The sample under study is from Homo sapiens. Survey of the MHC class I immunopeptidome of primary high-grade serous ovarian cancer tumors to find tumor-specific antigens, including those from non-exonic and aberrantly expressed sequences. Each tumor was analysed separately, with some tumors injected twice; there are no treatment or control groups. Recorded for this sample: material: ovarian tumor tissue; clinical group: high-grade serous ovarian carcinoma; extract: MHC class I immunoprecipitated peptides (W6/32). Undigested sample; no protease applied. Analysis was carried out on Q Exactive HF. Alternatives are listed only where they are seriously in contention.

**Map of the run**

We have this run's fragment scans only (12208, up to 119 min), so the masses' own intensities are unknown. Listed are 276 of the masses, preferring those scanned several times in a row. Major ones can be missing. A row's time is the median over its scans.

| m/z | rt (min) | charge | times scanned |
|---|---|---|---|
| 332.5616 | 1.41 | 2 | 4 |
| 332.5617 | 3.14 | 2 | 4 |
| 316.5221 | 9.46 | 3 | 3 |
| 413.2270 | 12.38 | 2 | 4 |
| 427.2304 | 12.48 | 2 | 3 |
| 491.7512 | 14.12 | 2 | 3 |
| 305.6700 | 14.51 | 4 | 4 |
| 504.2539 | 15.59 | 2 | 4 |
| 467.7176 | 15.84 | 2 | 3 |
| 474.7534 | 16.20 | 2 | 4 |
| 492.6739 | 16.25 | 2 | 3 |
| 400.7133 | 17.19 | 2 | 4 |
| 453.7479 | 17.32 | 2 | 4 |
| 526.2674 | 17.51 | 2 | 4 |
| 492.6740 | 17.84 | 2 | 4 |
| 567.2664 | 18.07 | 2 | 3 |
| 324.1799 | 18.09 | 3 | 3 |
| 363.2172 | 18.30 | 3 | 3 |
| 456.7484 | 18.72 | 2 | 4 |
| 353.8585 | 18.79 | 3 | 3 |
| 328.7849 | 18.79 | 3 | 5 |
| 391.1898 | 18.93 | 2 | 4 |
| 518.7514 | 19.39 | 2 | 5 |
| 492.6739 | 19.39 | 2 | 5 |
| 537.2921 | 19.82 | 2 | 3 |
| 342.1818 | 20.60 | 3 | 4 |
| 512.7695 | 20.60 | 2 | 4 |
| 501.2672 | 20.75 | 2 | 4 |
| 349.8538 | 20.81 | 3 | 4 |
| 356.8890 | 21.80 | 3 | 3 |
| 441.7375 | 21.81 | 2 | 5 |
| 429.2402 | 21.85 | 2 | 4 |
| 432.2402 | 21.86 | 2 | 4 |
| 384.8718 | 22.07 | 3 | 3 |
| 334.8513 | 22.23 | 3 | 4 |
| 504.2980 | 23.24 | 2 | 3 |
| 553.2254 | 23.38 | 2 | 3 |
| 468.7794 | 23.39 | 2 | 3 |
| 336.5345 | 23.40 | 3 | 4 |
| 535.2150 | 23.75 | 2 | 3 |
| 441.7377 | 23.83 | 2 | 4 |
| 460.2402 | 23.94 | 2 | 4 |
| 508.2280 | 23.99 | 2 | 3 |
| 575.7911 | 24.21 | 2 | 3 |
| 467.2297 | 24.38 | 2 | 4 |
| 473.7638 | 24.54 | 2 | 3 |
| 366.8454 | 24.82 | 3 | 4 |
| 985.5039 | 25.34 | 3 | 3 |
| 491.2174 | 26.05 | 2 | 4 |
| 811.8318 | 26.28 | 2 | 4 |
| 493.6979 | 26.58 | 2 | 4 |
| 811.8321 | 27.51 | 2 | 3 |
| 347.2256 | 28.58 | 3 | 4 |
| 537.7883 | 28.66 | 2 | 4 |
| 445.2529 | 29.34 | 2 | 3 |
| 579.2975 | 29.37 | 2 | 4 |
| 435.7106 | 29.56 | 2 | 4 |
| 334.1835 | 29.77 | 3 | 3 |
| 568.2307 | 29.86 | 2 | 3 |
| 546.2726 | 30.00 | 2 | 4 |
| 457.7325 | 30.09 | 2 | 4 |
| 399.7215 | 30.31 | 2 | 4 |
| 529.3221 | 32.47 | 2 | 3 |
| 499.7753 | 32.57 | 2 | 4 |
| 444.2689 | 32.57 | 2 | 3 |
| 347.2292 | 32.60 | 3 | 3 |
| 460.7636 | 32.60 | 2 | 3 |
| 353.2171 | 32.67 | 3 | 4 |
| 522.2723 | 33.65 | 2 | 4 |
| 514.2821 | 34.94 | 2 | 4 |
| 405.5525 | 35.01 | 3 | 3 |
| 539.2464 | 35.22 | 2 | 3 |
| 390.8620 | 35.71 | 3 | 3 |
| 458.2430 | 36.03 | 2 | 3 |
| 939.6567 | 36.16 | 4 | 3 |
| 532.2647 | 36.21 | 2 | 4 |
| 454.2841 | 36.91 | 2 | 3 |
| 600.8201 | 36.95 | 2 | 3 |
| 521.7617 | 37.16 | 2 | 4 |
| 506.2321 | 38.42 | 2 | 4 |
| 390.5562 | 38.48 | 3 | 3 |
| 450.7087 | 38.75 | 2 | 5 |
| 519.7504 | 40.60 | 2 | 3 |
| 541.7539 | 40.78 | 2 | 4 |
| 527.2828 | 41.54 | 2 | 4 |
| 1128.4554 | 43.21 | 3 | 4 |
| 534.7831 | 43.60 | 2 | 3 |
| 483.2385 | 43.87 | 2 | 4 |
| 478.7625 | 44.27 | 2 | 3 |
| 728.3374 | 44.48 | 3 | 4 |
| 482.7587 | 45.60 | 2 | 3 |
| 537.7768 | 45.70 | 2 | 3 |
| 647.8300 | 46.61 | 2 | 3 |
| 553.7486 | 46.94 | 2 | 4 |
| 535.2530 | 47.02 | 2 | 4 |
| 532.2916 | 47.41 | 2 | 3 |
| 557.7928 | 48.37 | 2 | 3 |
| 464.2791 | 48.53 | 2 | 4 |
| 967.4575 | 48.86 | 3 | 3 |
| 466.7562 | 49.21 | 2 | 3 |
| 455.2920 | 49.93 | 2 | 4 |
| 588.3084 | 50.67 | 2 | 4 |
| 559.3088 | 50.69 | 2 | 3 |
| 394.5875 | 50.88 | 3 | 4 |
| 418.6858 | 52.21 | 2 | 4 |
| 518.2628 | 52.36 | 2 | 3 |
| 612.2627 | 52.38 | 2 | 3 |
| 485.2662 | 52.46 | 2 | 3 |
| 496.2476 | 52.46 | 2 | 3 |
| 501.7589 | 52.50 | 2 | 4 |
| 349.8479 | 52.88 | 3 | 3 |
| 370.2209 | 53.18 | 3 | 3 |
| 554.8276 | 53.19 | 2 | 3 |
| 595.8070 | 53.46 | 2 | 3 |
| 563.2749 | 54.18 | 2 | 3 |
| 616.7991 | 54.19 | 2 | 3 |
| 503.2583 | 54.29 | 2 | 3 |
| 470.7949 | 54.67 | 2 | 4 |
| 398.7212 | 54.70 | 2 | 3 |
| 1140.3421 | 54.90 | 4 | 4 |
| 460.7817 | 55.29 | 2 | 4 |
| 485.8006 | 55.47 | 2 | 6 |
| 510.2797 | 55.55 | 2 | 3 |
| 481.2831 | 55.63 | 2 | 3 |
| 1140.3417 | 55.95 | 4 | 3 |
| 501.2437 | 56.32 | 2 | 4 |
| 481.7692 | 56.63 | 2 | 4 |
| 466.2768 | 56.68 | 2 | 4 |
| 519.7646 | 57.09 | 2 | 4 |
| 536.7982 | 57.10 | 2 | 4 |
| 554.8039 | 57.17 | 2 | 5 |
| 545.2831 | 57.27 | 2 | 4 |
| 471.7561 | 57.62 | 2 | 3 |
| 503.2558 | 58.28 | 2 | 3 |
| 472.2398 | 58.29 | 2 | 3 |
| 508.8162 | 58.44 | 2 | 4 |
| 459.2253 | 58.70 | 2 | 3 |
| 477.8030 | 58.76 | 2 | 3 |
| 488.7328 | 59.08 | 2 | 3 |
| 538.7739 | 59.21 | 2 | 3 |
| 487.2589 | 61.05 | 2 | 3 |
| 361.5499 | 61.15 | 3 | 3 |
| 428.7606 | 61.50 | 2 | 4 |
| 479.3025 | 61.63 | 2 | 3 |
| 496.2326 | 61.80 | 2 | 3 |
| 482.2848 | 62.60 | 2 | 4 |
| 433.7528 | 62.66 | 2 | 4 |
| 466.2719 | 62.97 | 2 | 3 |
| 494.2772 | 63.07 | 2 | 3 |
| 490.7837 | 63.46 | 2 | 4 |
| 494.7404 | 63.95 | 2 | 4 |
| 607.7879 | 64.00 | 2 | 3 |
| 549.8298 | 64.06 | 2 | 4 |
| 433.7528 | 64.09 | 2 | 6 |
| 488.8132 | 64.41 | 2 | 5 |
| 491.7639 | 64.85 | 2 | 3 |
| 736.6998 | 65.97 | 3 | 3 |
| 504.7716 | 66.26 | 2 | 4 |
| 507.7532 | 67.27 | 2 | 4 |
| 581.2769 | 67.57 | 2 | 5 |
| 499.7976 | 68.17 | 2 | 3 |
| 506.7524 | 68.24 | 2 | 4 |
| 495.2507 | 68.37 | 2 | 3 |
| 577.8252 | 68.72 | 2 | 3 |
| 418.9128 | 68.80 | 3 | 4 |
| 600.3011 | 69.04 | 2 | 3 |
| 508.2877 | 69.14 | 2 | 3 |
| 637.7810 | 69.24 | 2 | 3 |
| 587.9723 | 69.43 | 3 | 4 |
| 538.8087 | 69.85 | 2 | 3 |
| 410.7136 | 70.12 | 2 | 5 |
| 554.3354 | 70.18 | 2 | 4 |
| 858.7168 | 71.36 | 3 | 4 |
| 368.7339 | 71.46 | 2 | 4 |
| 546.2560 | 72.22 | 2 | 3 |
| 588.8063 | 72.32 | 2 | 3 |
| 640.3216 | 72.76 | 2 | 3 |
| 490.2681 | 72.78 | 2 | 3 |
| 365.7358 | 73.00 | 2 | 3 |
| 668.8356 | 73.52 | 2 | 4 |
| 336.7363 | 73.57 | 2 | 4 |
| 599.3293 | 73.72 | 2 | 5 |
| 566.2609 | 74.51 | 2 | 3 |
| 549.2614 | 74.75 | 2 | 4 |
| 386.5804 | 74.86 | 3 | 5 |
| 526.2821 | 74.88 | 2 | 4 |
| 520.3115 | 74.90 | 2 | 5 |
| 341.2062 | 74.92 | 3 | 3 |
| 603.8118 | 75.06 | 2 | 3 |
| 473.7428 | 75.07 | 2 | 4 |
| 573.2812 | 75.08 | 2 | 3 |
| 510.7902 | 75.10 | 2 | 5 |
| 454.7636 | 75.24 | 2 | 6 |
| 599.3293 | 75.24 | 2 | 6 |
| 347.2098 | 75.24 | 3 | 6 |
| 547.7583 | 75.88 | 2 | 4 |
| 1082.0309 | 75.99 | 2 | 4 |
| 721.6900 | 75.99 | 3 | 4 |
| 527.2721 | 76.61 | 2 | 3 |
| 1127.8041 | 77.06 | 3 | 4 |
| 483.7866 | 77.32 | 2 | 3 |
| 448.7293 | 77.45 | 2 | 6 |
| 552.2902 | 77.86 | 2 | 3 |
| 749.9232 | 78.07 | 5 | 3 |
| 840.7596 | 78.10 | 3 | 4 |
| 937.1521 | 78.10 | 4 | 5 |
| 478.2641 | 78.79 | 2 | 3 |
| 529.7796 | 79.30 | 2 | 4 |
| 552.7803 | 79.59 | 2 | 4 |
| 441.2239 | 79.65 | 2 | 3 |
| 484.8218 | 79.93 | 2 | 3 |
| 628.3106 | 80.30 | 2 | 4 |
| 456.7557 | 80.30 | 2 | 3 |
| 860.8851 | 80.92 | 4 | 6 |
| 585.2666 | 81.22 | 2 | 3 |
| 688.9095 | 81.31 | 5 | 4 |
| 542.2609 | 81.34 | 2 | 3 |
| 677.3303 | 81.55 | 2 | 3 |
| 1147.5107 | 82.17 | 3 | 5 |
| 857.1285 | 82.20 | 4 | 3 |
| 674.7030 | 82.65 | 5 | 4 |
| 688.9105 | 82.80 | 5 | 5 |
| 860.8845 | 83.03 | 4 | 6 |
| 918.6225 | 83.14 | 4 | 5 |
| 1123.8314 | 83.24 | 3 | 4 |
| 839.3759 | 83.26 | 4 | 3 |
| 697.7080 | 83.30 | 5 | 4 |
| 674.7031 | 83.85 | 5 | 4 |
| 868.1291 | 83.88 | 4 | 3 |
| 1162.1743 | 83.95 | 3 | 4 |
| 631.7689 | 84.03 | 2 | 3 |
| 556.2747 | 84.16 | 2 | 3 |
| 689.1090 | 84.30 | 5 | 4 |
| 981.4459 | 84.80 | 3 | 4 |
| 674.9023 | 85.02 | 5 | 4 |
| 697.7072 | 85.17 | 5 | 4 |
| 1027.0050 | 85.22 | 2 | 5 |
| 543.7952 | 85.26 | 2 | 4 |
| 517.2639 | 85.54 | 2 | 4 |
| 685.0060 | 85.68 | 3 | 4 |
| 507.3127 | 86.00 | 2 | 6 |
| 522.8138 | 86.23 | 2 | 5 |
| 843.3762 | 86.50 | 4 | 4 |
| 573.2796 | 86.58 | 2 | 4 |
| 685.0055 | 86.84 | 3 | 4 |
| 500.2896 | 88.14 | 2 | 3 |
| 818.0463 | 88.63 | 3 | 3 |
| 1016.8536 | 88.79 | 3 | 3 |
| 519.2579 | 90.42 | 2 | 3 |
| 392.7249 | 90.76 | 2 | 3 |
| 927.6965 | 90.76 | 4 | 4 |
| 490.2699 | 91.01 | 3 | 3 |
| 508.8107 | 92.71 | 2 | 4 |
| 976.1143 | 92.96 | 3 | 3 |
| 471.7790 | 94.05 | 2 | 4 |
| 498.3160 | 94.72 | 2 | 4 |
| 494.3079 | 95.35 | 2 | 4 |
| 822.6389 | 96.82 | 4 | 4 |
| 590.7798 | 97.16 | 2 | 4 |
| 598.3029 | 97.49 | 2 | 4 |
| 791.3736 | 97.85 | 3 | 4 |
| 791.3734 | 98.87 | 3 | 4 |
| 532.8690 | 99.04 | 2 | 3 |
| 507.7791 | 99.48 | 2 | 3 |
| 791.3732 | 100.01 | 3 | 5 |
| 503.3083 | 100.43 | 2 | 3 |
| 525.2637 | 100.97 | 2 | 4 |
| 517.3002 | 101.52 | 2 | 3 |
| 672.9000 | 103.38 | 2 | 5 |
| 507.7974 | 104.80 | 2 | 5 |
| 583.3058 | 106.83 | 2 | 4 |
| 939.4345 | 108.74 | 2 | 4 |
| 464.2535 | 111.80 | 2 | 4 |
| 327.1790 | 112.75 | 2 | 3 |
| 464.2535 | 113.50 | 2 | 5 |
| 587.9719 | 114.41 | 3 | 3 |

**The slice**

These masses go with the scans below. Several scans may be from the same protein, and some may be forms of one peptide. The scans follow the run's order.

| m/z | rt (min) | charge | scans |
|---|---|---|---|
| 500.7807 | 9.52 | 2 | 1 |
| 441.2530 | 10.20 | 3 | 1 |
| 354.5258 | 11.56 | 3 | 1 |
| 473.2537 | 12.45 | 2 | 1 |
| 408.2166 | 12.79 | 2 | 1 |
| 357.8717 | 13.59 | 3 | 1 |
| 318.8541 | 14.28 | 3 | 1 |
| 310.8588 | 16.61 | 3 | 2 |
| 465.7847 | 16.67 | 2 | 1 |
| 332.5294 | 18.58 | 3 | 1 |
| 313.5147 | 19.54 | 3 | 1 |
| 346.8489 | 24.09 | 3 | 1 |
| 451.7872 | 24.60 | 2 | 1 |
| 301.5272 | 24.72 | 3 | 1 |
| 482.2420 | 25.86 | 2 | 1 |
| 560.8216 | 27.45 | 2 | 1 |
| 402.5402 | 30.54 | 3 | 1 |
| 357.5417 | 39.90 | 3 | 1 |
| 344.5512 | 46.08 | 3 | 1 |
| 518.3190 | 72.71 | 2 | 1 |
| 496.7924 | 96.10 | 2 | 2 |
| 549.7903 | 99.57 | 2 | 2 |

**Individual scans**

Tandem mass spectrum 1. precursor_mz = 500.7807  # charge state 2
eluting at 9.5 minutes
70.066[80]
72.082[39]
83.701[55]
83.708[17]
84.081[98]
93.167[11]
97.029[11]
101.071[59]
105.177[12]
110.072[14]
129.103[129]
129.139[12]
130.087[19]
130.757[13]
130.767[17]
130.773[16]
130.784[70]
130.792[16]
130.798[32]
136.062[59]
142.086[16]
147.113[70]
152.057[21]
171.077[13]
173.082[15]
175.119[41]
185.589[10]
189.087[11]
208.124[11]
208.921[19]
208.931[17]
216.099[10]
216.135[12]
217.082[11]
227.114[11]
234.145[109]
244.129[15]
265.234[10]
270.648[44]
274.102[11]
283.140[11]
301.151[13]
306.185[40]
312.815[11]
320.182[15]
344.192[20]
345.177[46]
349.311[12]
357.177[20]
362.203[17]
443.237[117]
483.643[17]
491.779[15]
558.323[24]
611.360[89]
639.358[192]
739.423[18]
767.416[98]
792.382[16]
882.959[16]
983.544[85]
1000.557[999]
Plausible peptides:
1. SRAQPVQSK (high)
Matched peaks: y1 (147.113), y2 (234.145), y3 (362.203), y5 (558.323), b4 (443.237), b5(2+) (270.648), b6 (639.358), b6(2+) (320.182), b7 (767.416), y1-H2O (129.103), y1-NH3 (130.087), y2-H2O (216.135), y3-H2O (344.192), y3-NH3 (345.177), b2-NH3 (227.114), a6 (611.360), a7 (739.423), p-H2O(2+) (491.779), p (1000.557), immonium P (70.066), immonium V (72.082), immonium K-NH3 (84.081), immonium Q (101.071)

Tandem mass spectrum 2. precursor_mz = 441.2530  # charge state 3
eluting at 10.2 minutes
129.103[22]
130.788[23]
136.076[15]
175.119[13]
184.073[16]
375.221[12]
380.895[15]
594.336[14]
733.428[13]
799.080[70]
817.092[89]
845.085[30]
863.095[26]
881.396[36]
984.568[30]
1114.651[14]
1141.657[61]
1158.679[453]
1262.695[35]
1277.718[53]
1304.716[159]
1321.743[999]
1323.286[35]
Plausible peptides:
1. RRVNTTQKRY (low)
Matched peaks: y4 (594.336), b8 (984.568), p (1321.743), immonium Y (136.076)

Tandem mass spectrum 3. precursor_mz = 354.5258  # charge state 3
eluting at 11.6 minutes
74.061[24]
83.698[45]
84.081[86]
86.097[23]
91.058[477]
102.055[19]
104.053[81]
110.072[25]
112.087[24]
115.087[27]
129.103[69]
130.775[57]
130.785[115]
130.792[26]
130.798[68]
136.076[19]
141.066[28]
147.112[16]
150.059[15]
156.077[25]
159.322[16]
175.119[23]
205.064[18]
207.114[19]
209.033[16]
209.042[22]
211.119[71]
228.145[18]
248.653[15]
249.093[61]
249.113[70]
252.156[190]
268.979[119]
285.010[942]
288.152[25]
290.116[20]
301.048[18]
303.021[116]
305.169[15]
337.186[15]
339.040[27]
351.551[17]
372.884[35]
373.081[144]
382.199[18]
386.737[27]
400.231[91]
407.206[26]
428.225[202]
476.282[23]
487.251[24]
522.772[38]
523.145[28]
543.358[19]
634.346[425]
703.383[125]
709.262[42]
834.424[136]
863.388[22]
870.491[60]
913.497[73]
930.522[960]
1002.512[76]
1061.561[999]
Plausible peptides:
1. ARAEARTRM (high)
Matched peaks: y1 (150.059), y3 (407.206), y5 (634.346), y6(2+) (382.199), y7 (834.424), b2 (228.145), b4 (428.225), y8-NH3(2+) (487.251), b2-NH3 (211.119), a4 (400.231), p (1061.561), immonium T (74.061), immonium E (102.055), immonium M (104.053), immonium R-NH3 (112.087)

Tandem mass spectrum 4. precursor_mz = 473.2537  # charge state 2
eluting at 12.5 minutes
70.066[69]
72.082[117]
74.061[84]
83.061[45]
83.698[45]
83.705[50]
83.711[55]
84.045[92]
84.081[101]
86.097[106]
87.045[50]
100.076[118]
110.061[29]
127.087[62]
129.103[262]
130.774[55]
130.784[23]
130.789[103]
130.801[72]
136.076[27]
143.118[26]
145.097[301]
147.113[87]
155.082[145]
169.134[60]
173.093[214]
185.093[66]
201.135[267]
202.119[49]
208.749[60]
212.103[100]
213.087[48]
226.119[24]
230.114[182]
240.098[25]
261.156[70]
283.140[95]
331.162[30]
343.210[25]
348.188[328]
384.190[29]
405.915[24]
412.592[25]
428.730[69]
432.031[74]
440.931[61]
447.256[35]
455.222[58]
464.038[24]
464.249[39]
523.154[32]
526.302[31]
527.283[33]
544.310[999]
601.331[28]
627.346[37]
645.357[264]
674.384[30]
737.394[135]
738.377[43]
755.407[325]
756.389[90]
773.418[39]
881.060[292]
Plausible peptides:
1. ATQTPVSNK (high)
Matched peaks: y1 (147.113), y2 (261.156), y3 (348.188), y4 (447.256), y5 (544.310), y6 (645.357), y7 (773.418), b2 (173.093), y1-H2O (129.103), y3-NH3 (331.162), y5-H2O (526.302), y5-NH3 (527.283), y6-H2O (627.346), y7-H2O (755.407), y7-NH3 (756.389), y8-H2O(2+) (428.730), b2-H2O (155.082), b3-H2O (283.140), b4-H2O (384.190), a2 (145.097), p-H2O(2+) (464.249), internal TQ-CO (202.119), internal TQ-H2O (212.103), internal TQ (230.114), immonium P (70.066), immonium V (72.082), immonium T (74.061), immonium Q-NH3 (84.045), immonium K-NH3 (84.081)

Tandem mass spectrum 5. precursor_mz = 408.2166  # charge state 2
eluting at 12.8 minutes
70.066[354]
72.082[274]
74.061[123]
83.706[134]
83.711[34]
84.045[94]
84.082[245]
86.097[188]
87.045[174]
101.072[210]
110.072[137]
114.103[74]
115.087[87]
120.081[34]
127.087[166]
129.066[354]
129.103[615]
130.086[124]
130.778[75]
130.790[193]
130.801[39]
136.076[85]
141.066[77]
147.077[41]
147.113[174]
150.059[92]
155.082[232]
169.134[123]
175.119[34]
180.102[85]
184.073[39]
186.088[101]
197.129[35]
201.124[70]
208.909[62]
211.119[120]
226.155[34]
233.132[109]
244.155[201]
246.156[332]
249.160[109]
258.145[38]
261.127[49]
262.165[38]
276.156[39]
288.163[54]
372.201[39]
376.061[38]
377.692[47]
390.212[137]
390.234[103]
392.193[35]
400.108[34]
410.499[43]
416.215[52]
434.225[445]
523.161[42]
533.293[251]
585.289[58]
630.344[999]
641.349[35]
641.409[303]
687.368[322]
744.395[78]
Plausible peptides:
1. AGGPVGTEK (high)
Matched peaks: y1 (147.113), y2 (276.156), y4 (434.225), y5 (533.293), y6 (630.344), y7 (687.368), y8 (744.395), b2 (129.066), b3 (186.088), y1-H2O (129.103), y1-NH3 (130.086), y2-H2O (258.145), y4-H2O (416.215), a2 (101.072), internal GP-CO (127.087), internal GP (155.082), internal PV-CO (169.134), internal PV (197.129), immonium P (70.066), immonium V (72.082), immonium T (74.061), immonium E-H2O (84.045), immonium K-NH3 (84.082)

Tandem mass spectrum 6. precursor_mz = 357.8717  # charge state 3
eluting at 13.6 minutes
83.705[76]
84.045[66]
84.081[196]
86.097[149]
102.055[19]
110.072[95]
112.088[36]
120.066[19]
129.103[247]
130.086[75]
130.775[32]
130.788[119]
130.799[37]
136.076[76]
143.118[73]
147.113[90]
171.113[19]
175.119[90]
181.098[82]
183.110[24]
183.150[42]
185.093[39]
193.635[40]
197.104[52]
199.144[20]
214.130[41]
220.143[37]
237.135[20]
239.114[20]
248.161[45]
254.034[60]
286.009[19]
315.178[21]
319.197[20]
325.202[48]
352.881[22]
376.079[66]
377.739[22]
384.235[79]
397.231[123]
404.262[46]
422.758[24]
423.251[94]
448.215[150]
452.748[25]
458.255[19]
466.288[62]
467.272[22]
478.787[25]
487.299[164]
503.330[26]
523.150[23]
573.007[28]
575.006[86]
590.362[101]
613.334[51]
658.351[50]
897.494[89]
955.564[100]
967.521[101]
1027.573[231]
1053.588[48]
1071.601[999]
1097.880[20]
Plausible peptides:
1. RRTPIGTDR (fairly high)
Matched peaks: y1 (175.119), y4 (448.215), y6 (658.351), y8(2+) (458.255), b8 (897.494), b3-NH3 (397.231), p (1071.601), immonium L/I (86.097), immonium R-NH3 (112.088)

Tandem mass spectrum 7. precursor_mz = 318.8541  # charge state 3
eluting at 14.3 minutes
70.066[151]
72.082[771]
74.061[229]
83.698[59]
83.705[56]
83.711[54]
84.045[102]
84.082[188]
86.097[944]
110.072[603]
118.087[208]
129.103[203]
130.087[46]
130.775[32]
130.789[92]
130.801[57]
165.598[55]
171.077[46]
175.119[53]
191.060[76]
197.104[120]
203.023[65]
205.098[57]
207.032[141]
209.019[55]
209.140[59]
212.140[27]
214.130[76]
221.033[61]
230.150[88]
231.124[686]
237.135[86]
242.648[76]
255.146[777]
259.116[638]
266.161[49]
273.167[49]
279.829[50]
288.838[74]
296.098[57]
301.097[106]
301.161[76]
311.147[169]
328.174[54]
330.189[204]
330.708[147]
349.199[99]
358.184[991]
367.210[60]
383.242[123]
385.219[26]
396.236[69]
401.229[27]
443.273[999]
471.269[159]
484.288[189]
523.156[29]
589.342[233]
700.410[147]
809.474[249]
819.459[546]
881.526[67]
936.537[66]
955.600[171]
Plausible peptides:
1. GRSGLTKHV (high)
Matched peaks: y1 (118.087), y2 (255.146), y3 (383.242), y4 (484.288), y4(2+) (242.648), b2 (214.130), b3 (301.161), b4 (358.184), b5 (471.269), b7 (700.410), y2-H2O (237.135), b2-NH3 (197.104), b8-H2O (819.459), a3 (273.167), a4 (330.189), a5 (443.273), internal TK-H2O (212.140), internal TK (230.150), internal KH (266.161), internal TKH-H2O (349.199), internal TKH (367.210), immonium V (72.082), immonium T (74.061), immonium K-NH3 (84.082), immonium L/I (86.097), immonium H (110.072)

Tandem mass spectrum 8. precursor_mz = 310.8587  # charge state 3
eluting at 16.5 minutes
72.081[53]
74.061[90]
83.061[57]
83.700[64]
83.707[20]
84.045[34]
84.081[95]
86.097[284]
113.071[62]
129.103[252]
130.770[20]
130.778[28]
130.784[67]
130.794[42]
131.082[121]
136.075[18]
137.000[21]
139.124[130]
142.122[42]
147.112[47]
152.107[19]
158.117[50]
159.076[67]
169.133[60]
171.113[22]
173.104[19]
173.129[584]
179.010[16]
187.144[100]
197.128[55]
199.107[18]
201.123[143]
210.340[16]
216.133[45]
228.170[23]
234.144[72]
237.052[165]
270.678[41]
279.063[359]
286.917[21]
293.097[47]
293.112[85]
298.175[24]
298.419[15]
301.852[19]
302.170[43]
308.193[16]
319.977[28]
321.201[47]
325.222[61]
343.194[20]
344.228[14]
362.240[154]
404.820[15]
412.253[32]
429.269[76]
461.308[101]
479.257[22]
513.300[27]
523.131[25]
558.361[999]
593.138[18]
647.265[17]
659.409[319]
Plausible peptides:
1. ASITPVKSK (high)
Matched peaks: y1 (147.112), y1(2+) (74.061), y2 (234.144), y3 (362.240), y4 (461.308), y5 (558.361), y6 (659.409), b2 (159.076), y1-H2O (129.103), y2-H2O (216.133), y3-H2O (344.228), y5-H2O(2+) (270.678), y6-H2O(2+) (321.201), a2 (131.082), internal PV-CO (169.133), internal TP-CO (171.113), internal SI-CO (173.129), internal PV (197.128), internal TP (199.107), internal SI (201.123), internal VK (228.170), internal TPV (298.175), internal SIT (302.170), internal PVK (325.222), internal PVKS (412.253), immonium V (72.081), immonium K-NH3 (84.081), immonium L/I (86.097)

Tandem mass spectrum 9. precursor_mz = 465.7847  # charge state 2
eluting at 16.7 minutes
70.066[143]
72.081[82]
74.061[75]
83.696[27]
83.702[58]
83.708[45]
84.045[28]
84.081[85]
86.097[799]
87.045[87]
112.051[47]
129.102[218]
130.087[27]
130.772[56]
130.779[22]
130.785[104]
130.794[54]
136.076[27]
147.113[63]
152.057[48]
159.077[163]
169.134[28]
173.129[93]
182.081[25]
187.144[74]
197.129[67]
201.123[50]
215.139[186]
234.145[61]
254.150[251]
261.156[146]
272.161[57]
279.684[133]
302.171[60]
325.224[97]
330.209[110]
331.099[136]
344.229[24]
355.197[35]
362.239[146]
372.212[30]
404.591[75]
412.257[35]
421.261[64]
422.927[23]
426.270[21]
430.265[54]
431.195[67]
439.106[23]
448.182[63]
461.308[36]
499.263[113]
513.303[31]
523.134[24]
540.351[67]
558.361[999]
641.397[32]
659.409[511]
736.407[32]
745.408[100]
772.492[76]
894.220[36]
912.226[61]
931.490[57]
Same neutral mass as scan 8, at another charge and at about the same time. The peaks in common include that scan's b2, y1, y2, y3, y4, y5 and y6.
Plausible peptides:
1. ASITPVKSK (high)
Matched peaks: y1 (147.113), y2 (234.145), y3 (362.239), y4 (461.308), y5 (558.361), y5(2+) (279.684), y6 (659.409), y6(2+) (330.209), y7 (772.492), y8(2+) (430.265), b2 (159.077), b3 (272.161), y1-H2O (129.102), y1-NH3 (130.087), y3-H2O (344.229), y5-H2O (540.351), y6-H2O (641.397), y8-H2O(2+) (421.261), b3-H2O (254.150), b4-H2O (355.197), internal PV-CO (169.134), internal SI-CO (173.129), internal IT-CO (187.144), internal PV (197.129), internal SI (201.123), internal IT (215.139), internal SIT (302.171), internal PVK (325.224), internal PVKS (412.257), internal TPVK (426.270), immonium P (70.066), immonium V (72.081), immonium T (74.061), immonium K-NH3 (84.081), immonium L/I (86.097)

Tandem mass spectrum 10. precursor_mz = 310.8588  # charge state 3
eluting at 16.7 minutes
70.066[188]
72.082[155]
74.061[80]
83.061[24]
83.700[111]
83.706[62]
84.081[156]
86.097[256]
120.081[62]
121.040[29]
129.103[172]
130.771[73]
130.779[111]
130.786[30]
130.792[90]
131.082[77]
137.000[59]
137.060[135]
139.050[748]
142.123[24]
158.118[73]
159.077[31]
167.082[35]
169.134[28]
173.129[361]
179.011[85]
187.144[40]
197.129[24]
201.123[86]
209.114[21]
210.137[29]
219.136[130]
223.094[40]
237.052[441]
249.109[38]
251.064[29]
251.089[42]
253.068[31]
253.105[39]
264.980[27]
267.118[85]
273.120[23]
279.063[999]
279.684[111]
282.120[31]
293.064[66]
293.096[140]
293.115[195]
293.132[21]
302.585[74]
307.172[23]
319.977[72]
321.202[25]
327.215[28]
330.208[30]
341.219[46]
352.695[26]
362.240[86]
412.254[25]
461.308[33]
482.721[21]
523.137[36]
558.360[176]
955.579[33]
The same neutral mass as scan 9, at another charge and at about the same time. The peaks in common include scan 9's b2, y3, y4, y5, y5(2+) and y6(2+).
Plausible peptides:
1. ASITPVKSK (high)
Matched peaks: y1(2+) (74.061), y3 (362.240), y4 (461.308), y5 (558.360), y5(2+) (279.684), y6(2+) (330.208), b2 (159.077), y1-H2O (129.103), y6-H2O(2+) (321.202), a2 (131.082), immonium P (70.066), immonium V (72.082), immonium K-NH3 (84.081), immonium L/I (86.097)

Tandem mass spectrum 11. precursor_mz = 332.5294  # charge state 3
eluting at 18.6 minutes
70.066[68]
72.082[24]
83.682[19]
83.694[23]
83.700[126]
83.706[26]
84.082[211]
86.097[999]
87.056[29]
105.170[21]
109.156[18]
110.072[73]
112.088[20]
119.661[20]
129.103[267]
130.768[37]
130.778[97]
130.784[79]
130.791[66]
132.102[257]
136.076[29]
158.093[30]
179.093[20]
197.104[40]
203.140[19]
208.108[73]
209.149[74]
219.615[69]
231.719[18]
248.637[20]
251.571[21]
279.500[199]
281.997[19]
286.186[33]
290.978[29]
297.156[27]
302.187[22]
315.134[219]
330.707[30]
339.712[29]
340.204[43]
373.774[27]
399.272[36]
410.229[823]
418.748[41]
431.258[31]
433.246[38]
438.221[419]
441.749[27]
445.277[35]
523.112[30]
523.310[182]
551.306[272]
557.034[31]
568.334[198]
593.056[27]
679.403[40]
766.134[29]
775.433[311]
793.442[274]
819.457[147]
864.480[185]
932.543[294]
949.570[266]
Plausible peptides:
1. GRSHIKNAL (high)
Matched peaks: y1 (132.102), y2 (203.140), y4 (445.277), b4 (438.221), b4(2+) (219.615), b5 (551.306), b6 (679.403), b6(2+) (340.204), b7 (793.442), b8 (864.480), b2-NH3 (197.104), b7-H2O (775.433), a4 (410.229), a5 (523.310), immonium K-NH3 (84.082), immonium L/I (86.097), immonium N (87.056), immonium H (110.072), immonium R-NH3 (112.088)

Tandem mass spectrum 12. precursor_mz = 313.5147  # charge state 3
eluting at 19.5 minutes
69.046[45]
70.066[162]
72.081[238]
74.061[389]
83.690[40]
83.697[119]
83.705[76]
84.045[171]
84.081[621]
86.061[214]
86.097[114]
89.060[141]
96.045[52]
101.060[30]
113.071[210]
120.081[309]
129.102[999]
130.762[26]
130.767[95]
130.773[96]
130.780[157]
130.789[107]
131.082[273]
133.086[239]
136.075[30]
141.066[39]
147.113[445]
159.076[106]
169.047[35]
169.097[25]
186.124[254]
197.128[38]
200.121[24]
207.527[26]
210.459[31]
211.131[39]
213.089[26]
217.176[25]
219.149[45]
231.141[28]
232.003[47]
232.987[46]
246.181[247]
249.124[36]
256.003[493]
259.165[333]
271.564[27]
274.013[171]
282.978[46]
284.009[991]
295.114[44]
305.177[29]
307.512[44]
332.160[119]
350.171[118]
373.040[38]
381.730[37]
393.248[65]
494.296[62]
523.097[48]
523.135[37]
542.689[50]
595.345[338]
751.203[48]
Plausible peptides:
1. GTGKTTFVK (high)
Matched peaks: y1 (147.113), y1(2+) (74.061), y2 (246.181), y3 (393.248), y3(2+) (197.128), y4 (494.296), y5 (595.345), b2 (159.076), y1-H2O (129.102), y7-H2O(2+) (381.730), b2-H2O (141.066), a2 (131.082), p-H2O(3+) (307.512), internal TTF-H2O (332.160), internal TTF (350.171), immonium V (72.081), immonium K-NH3 (84.081), immonium F (120.081)

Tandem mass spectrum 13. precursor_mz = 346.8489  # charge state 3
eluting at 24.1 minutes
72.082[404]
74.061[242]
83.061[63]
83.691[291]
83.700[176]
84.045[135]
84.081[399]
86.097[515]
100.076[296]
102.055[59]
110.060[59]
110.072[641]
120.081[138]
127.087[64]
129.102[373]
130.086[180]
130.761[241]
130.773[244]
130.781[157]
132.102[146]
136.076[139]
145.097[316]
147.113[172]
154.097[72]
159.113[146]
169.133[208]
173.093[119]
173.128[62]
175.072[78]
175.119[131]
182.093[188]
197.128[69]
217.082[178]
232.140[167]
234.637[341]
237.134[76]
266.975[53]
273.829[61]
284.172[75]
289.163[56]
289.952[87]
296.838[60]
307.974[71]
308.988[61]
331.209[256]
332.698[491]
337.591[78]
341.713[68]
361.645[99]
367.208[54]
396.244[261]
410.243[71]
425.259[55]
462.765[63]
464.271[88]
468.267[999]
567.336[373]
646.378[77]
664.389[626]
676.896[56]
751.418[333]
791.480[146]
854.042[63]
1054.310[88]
Plausible peptides:
1. ATDSPVHVGR (high)
Matched peaks: y1 (175.119), y2 (232.140), y3 (331.209), y4 (468.267), y4(2+) (234.637), y5 (567.336), y5(2+) (284.172), y6 (664.389), y6(2+) (332.698), y7 (751.418), b2 (173.093), y7-H2O(2+) (367.208), a2 (145.097), internal PV-CO (169.133), internal PV (197.128), internal TD (217.082), internal VH (237.134), immonium V (72.082), immonium T (74.061), immonium H (110.072)

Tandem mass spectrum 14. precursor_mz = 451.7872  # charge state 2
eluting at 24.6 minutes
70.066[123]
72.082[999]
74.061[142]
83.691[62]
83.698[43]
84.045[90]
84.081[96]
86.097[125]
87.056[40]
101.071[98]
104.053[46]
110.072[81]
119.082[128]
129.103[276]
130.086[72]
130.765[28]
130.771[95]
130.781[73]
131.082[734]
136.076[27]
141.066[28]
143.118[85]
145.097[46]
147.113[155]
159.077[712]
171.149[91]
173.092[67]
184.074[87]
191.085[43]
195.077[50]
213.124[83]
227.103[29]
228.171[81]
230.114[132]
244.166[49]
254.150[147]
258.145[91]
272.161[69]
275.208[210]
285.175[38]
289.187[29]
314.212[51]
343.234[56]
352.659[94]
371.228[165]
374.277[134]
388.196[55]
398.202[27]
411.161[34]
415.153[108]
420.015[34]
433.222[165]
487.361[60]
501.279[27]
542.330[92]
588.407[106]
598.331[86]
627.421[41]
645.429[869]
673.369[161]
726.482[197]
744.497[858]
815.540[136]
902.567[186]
Plausible peptides:
1. SAVGTIVKK (high)
Matched peaks: y1 (147.113), y2 (275.208), y3 (374.277), y4 (487.361), y5 (588.407), y6 (645.429), y7 (744.497), y8 (815.540), b2 (159.077), b3 (258.145), y1-H2O (129.103), y1-NH3 (130.086), y6-H2O (627.421), y6-H2O(2+) (314.212), y7-H2O (726.482), b2-H2O (141.066), b5-H2O (398.202), a2 (131.082), p (902.567), internal VK (228.171), internal GTI-H2O (254.150), internal GTI (272.161), internal VGTI (371.228), immonium V (72.082), immonium T (74.061), immonium K-NH3 (84.081), immonium L/I (86.097)

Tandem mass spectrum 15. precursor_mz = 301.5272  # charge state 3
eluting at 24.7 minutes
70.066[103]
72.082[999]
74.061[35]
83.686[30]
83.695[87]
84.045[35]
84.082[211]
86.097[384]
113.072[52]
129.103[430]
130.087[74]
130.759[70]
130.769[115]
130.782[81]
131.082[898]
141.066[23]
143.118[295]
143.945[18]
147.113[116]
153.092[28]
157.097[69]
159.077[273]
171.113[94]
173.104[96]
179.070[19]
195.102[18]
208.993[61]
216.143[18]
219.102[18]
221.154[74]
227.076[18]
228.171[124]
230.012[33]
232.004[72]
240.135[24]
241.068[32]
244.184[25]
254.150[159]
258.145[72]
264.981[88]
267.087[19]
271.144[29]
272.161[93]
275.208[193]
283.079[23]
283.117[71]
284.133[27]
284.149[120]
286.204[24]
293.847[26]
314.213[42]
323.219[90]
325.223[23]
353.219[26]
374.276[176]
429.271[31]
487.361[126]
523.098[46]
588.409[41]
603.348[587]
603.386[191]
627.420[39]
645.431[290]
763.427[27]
Same neutral mass as scan 14, at another charge and at about the same time. Recurring here: that scan's b2, b3, y1, y2, y3, y4, y5 and y6.
Plausible peptides:
1. SAVGTIVKK (high)
Matched peaks: y1 (147.113), y1(2+) (74.061), y2 (275.208), y3 (374.276), y4 (487.361), y4(2+) (244.184), y5 (588.409), y6 (645.431), y6(2+) (323.219), b2 (159.077), b3 (258.145), y1-H2O (129.103), y1-NH3 (130.087), y6-H2O (627.420), y6-H2O(2+) (314.213), b2-H2O (141.066), b3-H2O (240.135), a2 (131.082), internal AV-CO (143.118), internal VG (157.097), internal AV (171.113), internal VK (228.171), internal GTI-H2O (254.150), internal GTI (272.161), immonium V (72.082), immonium K-NH3 (84.082), immonium L/I (86.097)

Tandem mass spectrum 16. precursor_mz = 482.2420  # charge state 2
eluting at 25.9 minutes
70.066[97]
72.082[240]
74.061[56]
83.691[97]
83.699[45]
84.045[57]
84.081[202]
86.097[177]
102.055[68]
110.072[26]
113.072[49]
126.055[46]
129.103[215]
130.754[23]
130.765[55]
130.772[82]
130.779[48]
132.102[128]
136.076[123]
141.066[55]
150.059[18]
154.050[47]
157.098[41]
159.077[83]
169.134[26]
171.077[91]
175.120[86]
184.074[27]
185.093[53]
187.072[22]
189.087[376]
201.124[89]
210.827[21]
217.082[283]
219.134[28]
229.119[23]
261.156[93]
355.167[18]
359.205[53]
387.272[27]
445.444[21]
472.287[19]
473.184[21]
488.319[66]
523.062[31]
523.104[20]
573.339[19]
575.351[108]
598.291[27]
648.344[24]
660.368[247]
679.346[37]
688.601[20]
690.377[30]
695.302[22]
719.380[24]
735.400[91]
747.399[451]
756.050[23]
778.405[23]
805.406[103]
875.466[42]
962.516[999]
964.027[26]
Plausible peptides:
1. GTDDSTLVR (fairly high)
Matched peaks: y1 (175.120), y3 (387.272), y4 (488.319), y5 (575.351), y6 (690.377), y7 (805.406), b2 (159.077), b2-H2O (141.066), immonium V (72.082), immonium T (74.061), immonium L/I (86.097)

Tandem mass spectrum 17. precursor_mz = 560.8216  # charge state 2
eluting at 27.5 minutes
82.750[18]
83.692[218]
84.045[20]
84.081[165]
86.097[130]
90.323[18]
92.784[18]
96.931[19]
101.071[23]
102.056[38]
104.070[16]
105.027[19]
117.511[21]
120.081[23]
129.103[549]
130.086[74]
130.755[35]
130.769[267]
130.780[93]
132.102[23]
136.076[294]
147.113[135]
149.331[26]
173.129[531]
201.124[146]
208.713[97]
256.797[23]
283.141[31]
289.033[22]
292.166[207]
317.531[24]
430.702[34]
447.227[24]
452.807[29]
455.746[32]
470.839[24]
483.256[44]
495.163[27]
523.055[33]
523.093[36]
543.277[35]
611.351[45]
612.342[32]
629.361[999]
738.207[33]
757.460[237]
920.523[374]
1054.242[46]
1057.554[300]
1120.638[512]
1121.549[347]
Plausible peptides:
1. TVYKKPQEK (fairly high)
Matched peaks: y1 (147.113), y5 (629.361), y6 (757.460), y7 (920.523), b2 (201.124), y1-H2O (129.103), y1-NH3 (130.086), y4-H2O (483.256), y5-H2O (611.351), y5-NH3 (612.342), a2 (173.129), p (1120.638), internal YK (292.166), immonium E-H2O (84.045), immonium K-NH3 (84.081), immonium Q (101.071), immonium E (102.056), immonium Y (136.076)

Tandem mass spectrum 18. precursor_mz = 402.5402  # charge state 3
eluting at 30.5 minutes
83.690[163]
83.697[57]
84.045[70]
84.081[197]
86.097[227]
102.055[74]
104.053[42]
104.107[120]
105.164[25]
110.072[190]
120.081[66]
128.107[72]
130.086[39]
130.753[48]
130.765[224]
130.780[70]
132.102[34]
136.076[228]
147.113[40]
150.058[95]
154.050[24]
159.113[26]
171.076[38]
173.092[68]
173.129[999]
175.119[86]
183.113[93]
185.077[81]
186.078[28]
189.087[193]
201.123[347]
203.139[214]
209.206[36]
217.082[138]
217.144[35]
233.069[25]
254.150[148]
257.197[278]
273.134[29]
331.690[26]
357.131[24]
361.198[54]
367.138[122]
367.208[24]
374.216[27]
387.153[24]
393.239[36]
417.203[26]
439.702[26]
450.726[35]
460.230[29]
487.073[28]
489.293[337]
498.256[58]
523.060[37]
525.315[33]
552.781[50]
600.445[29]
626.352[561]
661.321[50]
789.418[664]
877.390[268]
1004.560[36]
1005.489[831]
Plausible peptides:
1. TVSEYHWRK (high)
Matched peaks: y1 (147.113), y3 (489.293), y4 (626.352), y5 (789.418), y7 (1005.489), y8(2+) (552.781), b2 (201.123), b4 (417.203), y1-NH3 (130.086), y6-H2O(2+) (450.726), b2-H2O (183.113), a2 (173.129), internal SE-CO (189.087), internal SE (217.082), immonium E-H2O (84.045), immonium K-NH3 (84.081), immonium E (102.055), immonium H (110.072), immonium Y (136.076)

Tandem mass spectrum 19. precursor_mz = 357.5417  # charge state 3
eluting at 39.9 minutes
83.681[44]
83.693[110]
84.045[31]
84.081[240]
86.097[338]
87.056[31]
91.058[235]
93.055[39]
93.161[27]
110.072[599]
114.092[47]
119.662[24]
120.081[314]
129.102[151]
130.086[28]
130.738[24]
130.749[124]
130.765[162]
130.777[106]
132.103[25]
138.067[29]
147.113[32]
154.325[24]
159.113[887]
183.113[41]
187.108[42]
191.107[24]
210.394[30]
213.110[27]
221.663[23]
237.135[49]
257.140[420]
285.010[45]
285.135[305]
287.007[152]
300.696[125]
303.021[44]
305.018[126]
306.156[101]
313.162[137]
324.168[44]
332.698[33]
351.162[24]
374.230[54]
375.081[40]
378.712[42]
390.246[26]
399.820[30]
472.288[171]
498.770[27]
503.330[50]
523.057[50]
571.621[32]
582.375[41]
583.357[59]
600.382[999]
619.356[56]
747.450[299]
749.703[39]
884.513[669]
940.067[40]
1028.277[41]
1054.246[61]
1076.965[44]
Plausible peptides:
1. SVHFPLRSK (high)
Matched peaks: y1 (147.113), y3 (390.246), y4 (503.330), y5 (600.382), y5(2+) (300.696), y6 (747.450), y6(2+) (374.230), y7 (884.513), b2 (187.108), b3 (324.168), y1-H2O (129.102), y1-NH3 (130.086), y5-H2O (582.375), y5-NH3 (583.357), b3-H2O (306.156), a2 (159.113), internal VH (237.135), internal HF-CO (257.140), internal HF (285.135), immonium K-NH3 (84.081), immonium L/I (86.097), immonium H (110.072), immonium F (120.081)

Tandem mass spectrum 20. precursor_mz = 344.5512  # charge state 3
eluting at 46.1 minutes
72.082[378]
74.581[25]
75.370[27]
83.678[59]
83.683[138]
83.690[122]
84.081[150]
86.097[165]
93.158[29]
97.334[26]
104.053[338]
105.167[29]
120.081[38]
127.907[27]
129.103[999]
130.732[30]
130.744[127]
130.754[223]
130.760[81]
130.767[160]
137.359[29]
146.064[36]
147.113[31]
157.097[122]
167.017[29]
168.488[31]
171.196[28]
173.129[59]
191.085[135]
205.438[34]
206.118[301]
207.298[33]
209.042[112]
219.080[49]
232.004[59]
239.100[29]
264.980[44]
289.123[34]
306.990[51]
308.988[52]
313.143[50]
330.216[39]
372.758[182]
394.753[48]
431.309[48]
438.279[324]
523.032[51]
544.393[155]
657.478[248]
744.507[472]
Plausible peptides:
1. GVMSLIRKK (high)
Matched peaks: y1 (147.113), y3 (431.309), y4 (544.393), y5 (657.478), y6 (744.507), y6(2+) (372.758), y7(2+) (438.279), b2 (157.097), a2 (129.103), internal MS-CO (191.085), internal MS (219.080), immonium V (72.082), immonium K-NH3 (84.081), immonium L/I (86.097), immonium M (104.053)

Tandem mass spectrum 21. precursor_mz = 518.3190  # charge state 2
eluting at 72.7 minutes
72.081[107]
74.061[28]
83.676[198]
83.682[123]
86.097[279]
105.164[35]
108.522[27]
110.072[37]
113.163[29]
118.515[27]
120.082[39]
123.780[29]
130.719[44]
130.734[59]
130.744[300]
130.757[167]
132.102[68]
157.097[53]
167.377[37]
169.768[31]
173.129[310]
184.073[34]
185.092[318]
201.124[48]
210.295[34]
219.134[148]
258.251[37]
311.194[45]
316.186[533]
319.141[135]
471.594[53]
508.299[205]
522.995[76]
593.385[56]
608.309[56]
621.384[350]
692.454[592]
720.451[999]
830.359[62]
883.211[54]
Plausible peptides:
1. TRIHLVPSL (high)
Matched peaks: y1 (132.102), y2 (219.134), y3 (316.186), b4 (508.299), b5 (621.384), b5(2+) (311.194), b6 (720.451), y2-H2O (201.124), a1 (74.061), a5 (593.385), a6 (692.454), internal PS-CO (157.097), internal PS (185.092), immonium V (72.081), immonium L/I (86.097), immonium H (110.072)

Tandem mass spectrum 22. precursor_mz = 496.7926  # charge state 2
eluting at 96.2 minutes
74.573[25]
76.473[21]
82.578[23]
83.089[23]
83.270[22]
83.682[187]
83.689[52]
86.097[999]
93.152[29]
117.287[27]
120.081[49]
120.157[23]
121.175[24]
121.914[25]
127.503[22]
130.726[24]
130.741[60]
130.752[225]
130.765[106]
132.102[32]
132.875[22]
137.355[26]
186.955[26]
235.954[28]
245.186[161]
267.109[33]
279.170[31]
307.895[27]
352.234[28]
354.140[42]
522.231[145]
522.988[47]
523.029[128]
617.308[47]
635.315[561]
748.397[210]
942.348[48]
Plausible peptides:
1. HESPALILL (high)
Matched peaks: y1 (132.102), y2 (245.186), b2 (267.109), b3 (354.140), b5 (522.231), b6 (635.315), b7 (748.397), b6-H2O (617.308), immonium L/I (86.097)

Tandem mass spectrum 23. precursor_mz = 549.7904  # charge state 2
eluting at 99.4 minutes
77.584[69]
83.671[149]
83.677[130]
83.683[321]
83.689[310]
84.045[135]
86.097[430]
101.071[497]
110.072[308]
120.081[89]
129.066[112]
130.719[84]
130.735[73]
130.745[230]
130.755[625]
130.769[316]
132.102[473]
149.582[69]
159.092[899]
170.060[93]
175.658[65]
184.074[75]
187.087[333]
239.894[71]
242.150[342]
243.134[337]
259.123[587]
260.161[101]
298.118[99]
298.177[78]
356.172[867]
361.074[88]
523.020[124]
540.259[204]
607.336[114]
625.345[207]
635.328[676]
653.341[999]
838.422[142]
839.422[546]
Plausible peptides:
1. FAHPSLWQL (high)
Matched peaks: y1 (132.102), y2 (260.161), b3 (356.172), b5 (540.259), b6 (653.341), b7 (839.422), y2-H2O (242.150), y2-NH3 (243.134), b6-H2O (635.328), a6 (625.345), internal PSL (298.177), immonium Q-NH3 (84.045), immonium L/I (86.097), immonium Q (101.071), immonium H (110.072), immonium F (120.081), immonium W (159.092)

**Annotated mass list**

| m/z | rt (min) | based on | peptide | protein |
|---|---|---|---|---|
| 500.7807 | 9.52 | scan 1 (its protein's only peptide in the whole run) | SRAQPVQSK | PDLIM7 (rests on one peptide) |
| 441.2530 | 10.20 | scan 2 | RRVNTTQKRY (uncertain) | RPL4, if the peptide is right |
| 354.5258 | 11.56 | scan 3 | ARAEARTRM | MAGED1 |
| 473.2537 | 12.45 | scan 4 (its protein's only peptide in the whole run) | ATQTPVSNK | NUSAP1 (rests on one peptide) |
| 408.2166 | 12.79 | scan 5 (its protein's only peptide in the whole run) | AGGPVGTEK | TET3 (rests on one peptide) |
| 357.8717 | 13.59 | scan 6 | RRTPIGTDR | BAZ1B |
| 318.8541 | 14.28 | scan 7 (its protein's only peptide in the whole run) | GRSGLTKHV | ZNF121 (rests on one peptide) |
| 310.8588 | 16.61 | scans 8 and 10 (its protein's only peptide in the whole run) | ASITPVKSK | FILIP1L (rests on one peptide) |
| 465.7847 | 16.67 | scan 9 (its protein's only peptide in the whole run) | ASITPVKSK | FILIP1L (rests on one peptide) |
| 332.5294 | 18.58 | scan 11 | GRSHIKNAL | MPP1 |
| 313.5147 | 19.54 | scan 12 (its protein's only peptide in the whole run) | GTGKTTFVK | RAN (rests on one peptide) |
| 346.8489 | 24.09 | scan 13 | ATDSPVHVGR | BLTP1 |
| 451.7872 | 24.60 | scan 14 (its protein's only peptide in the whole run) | SAVGTIVKK | SAP30BP (rests on one peptide) |
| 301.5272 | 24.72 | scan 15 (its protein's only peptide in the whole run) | SAVGTIVKK | SAP30BP (rests on one peptide) |
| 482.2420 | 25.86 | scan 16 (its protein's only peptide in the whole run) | GTDDSTLVR | ANXA7 (rests on one peptide) |
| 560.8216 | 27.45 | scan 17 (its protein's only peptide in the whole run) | TVYKKPQEK | MSL2 (rests on one peptide) |
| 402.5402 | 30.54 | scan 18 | TVSEYHWRK | REST |
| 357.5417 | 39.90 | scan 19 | SVHFPLRSK | BLTP1 |
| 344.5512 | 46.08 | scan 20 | GVMSLIRKK | CHD4 |
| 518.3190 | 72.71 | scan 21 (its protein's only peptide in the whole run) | TRIHLVPSL | AEBP1 (rests on one peptide) |
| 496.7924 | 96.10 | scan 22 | HESPALILL | TMBIM4 |
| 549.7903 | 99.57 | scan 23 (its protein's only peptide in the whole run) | FAHPSLWQL | NUP85 (rests on one peptide) |

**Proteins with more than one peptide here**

- Scans 13 and 19: 2 peptides of Bridge-like lipid transfer protein family member 1 (BLTP1, Q2LD37). These scans cover residues 2078-2086 and 2270-2279 of its 5005 residues.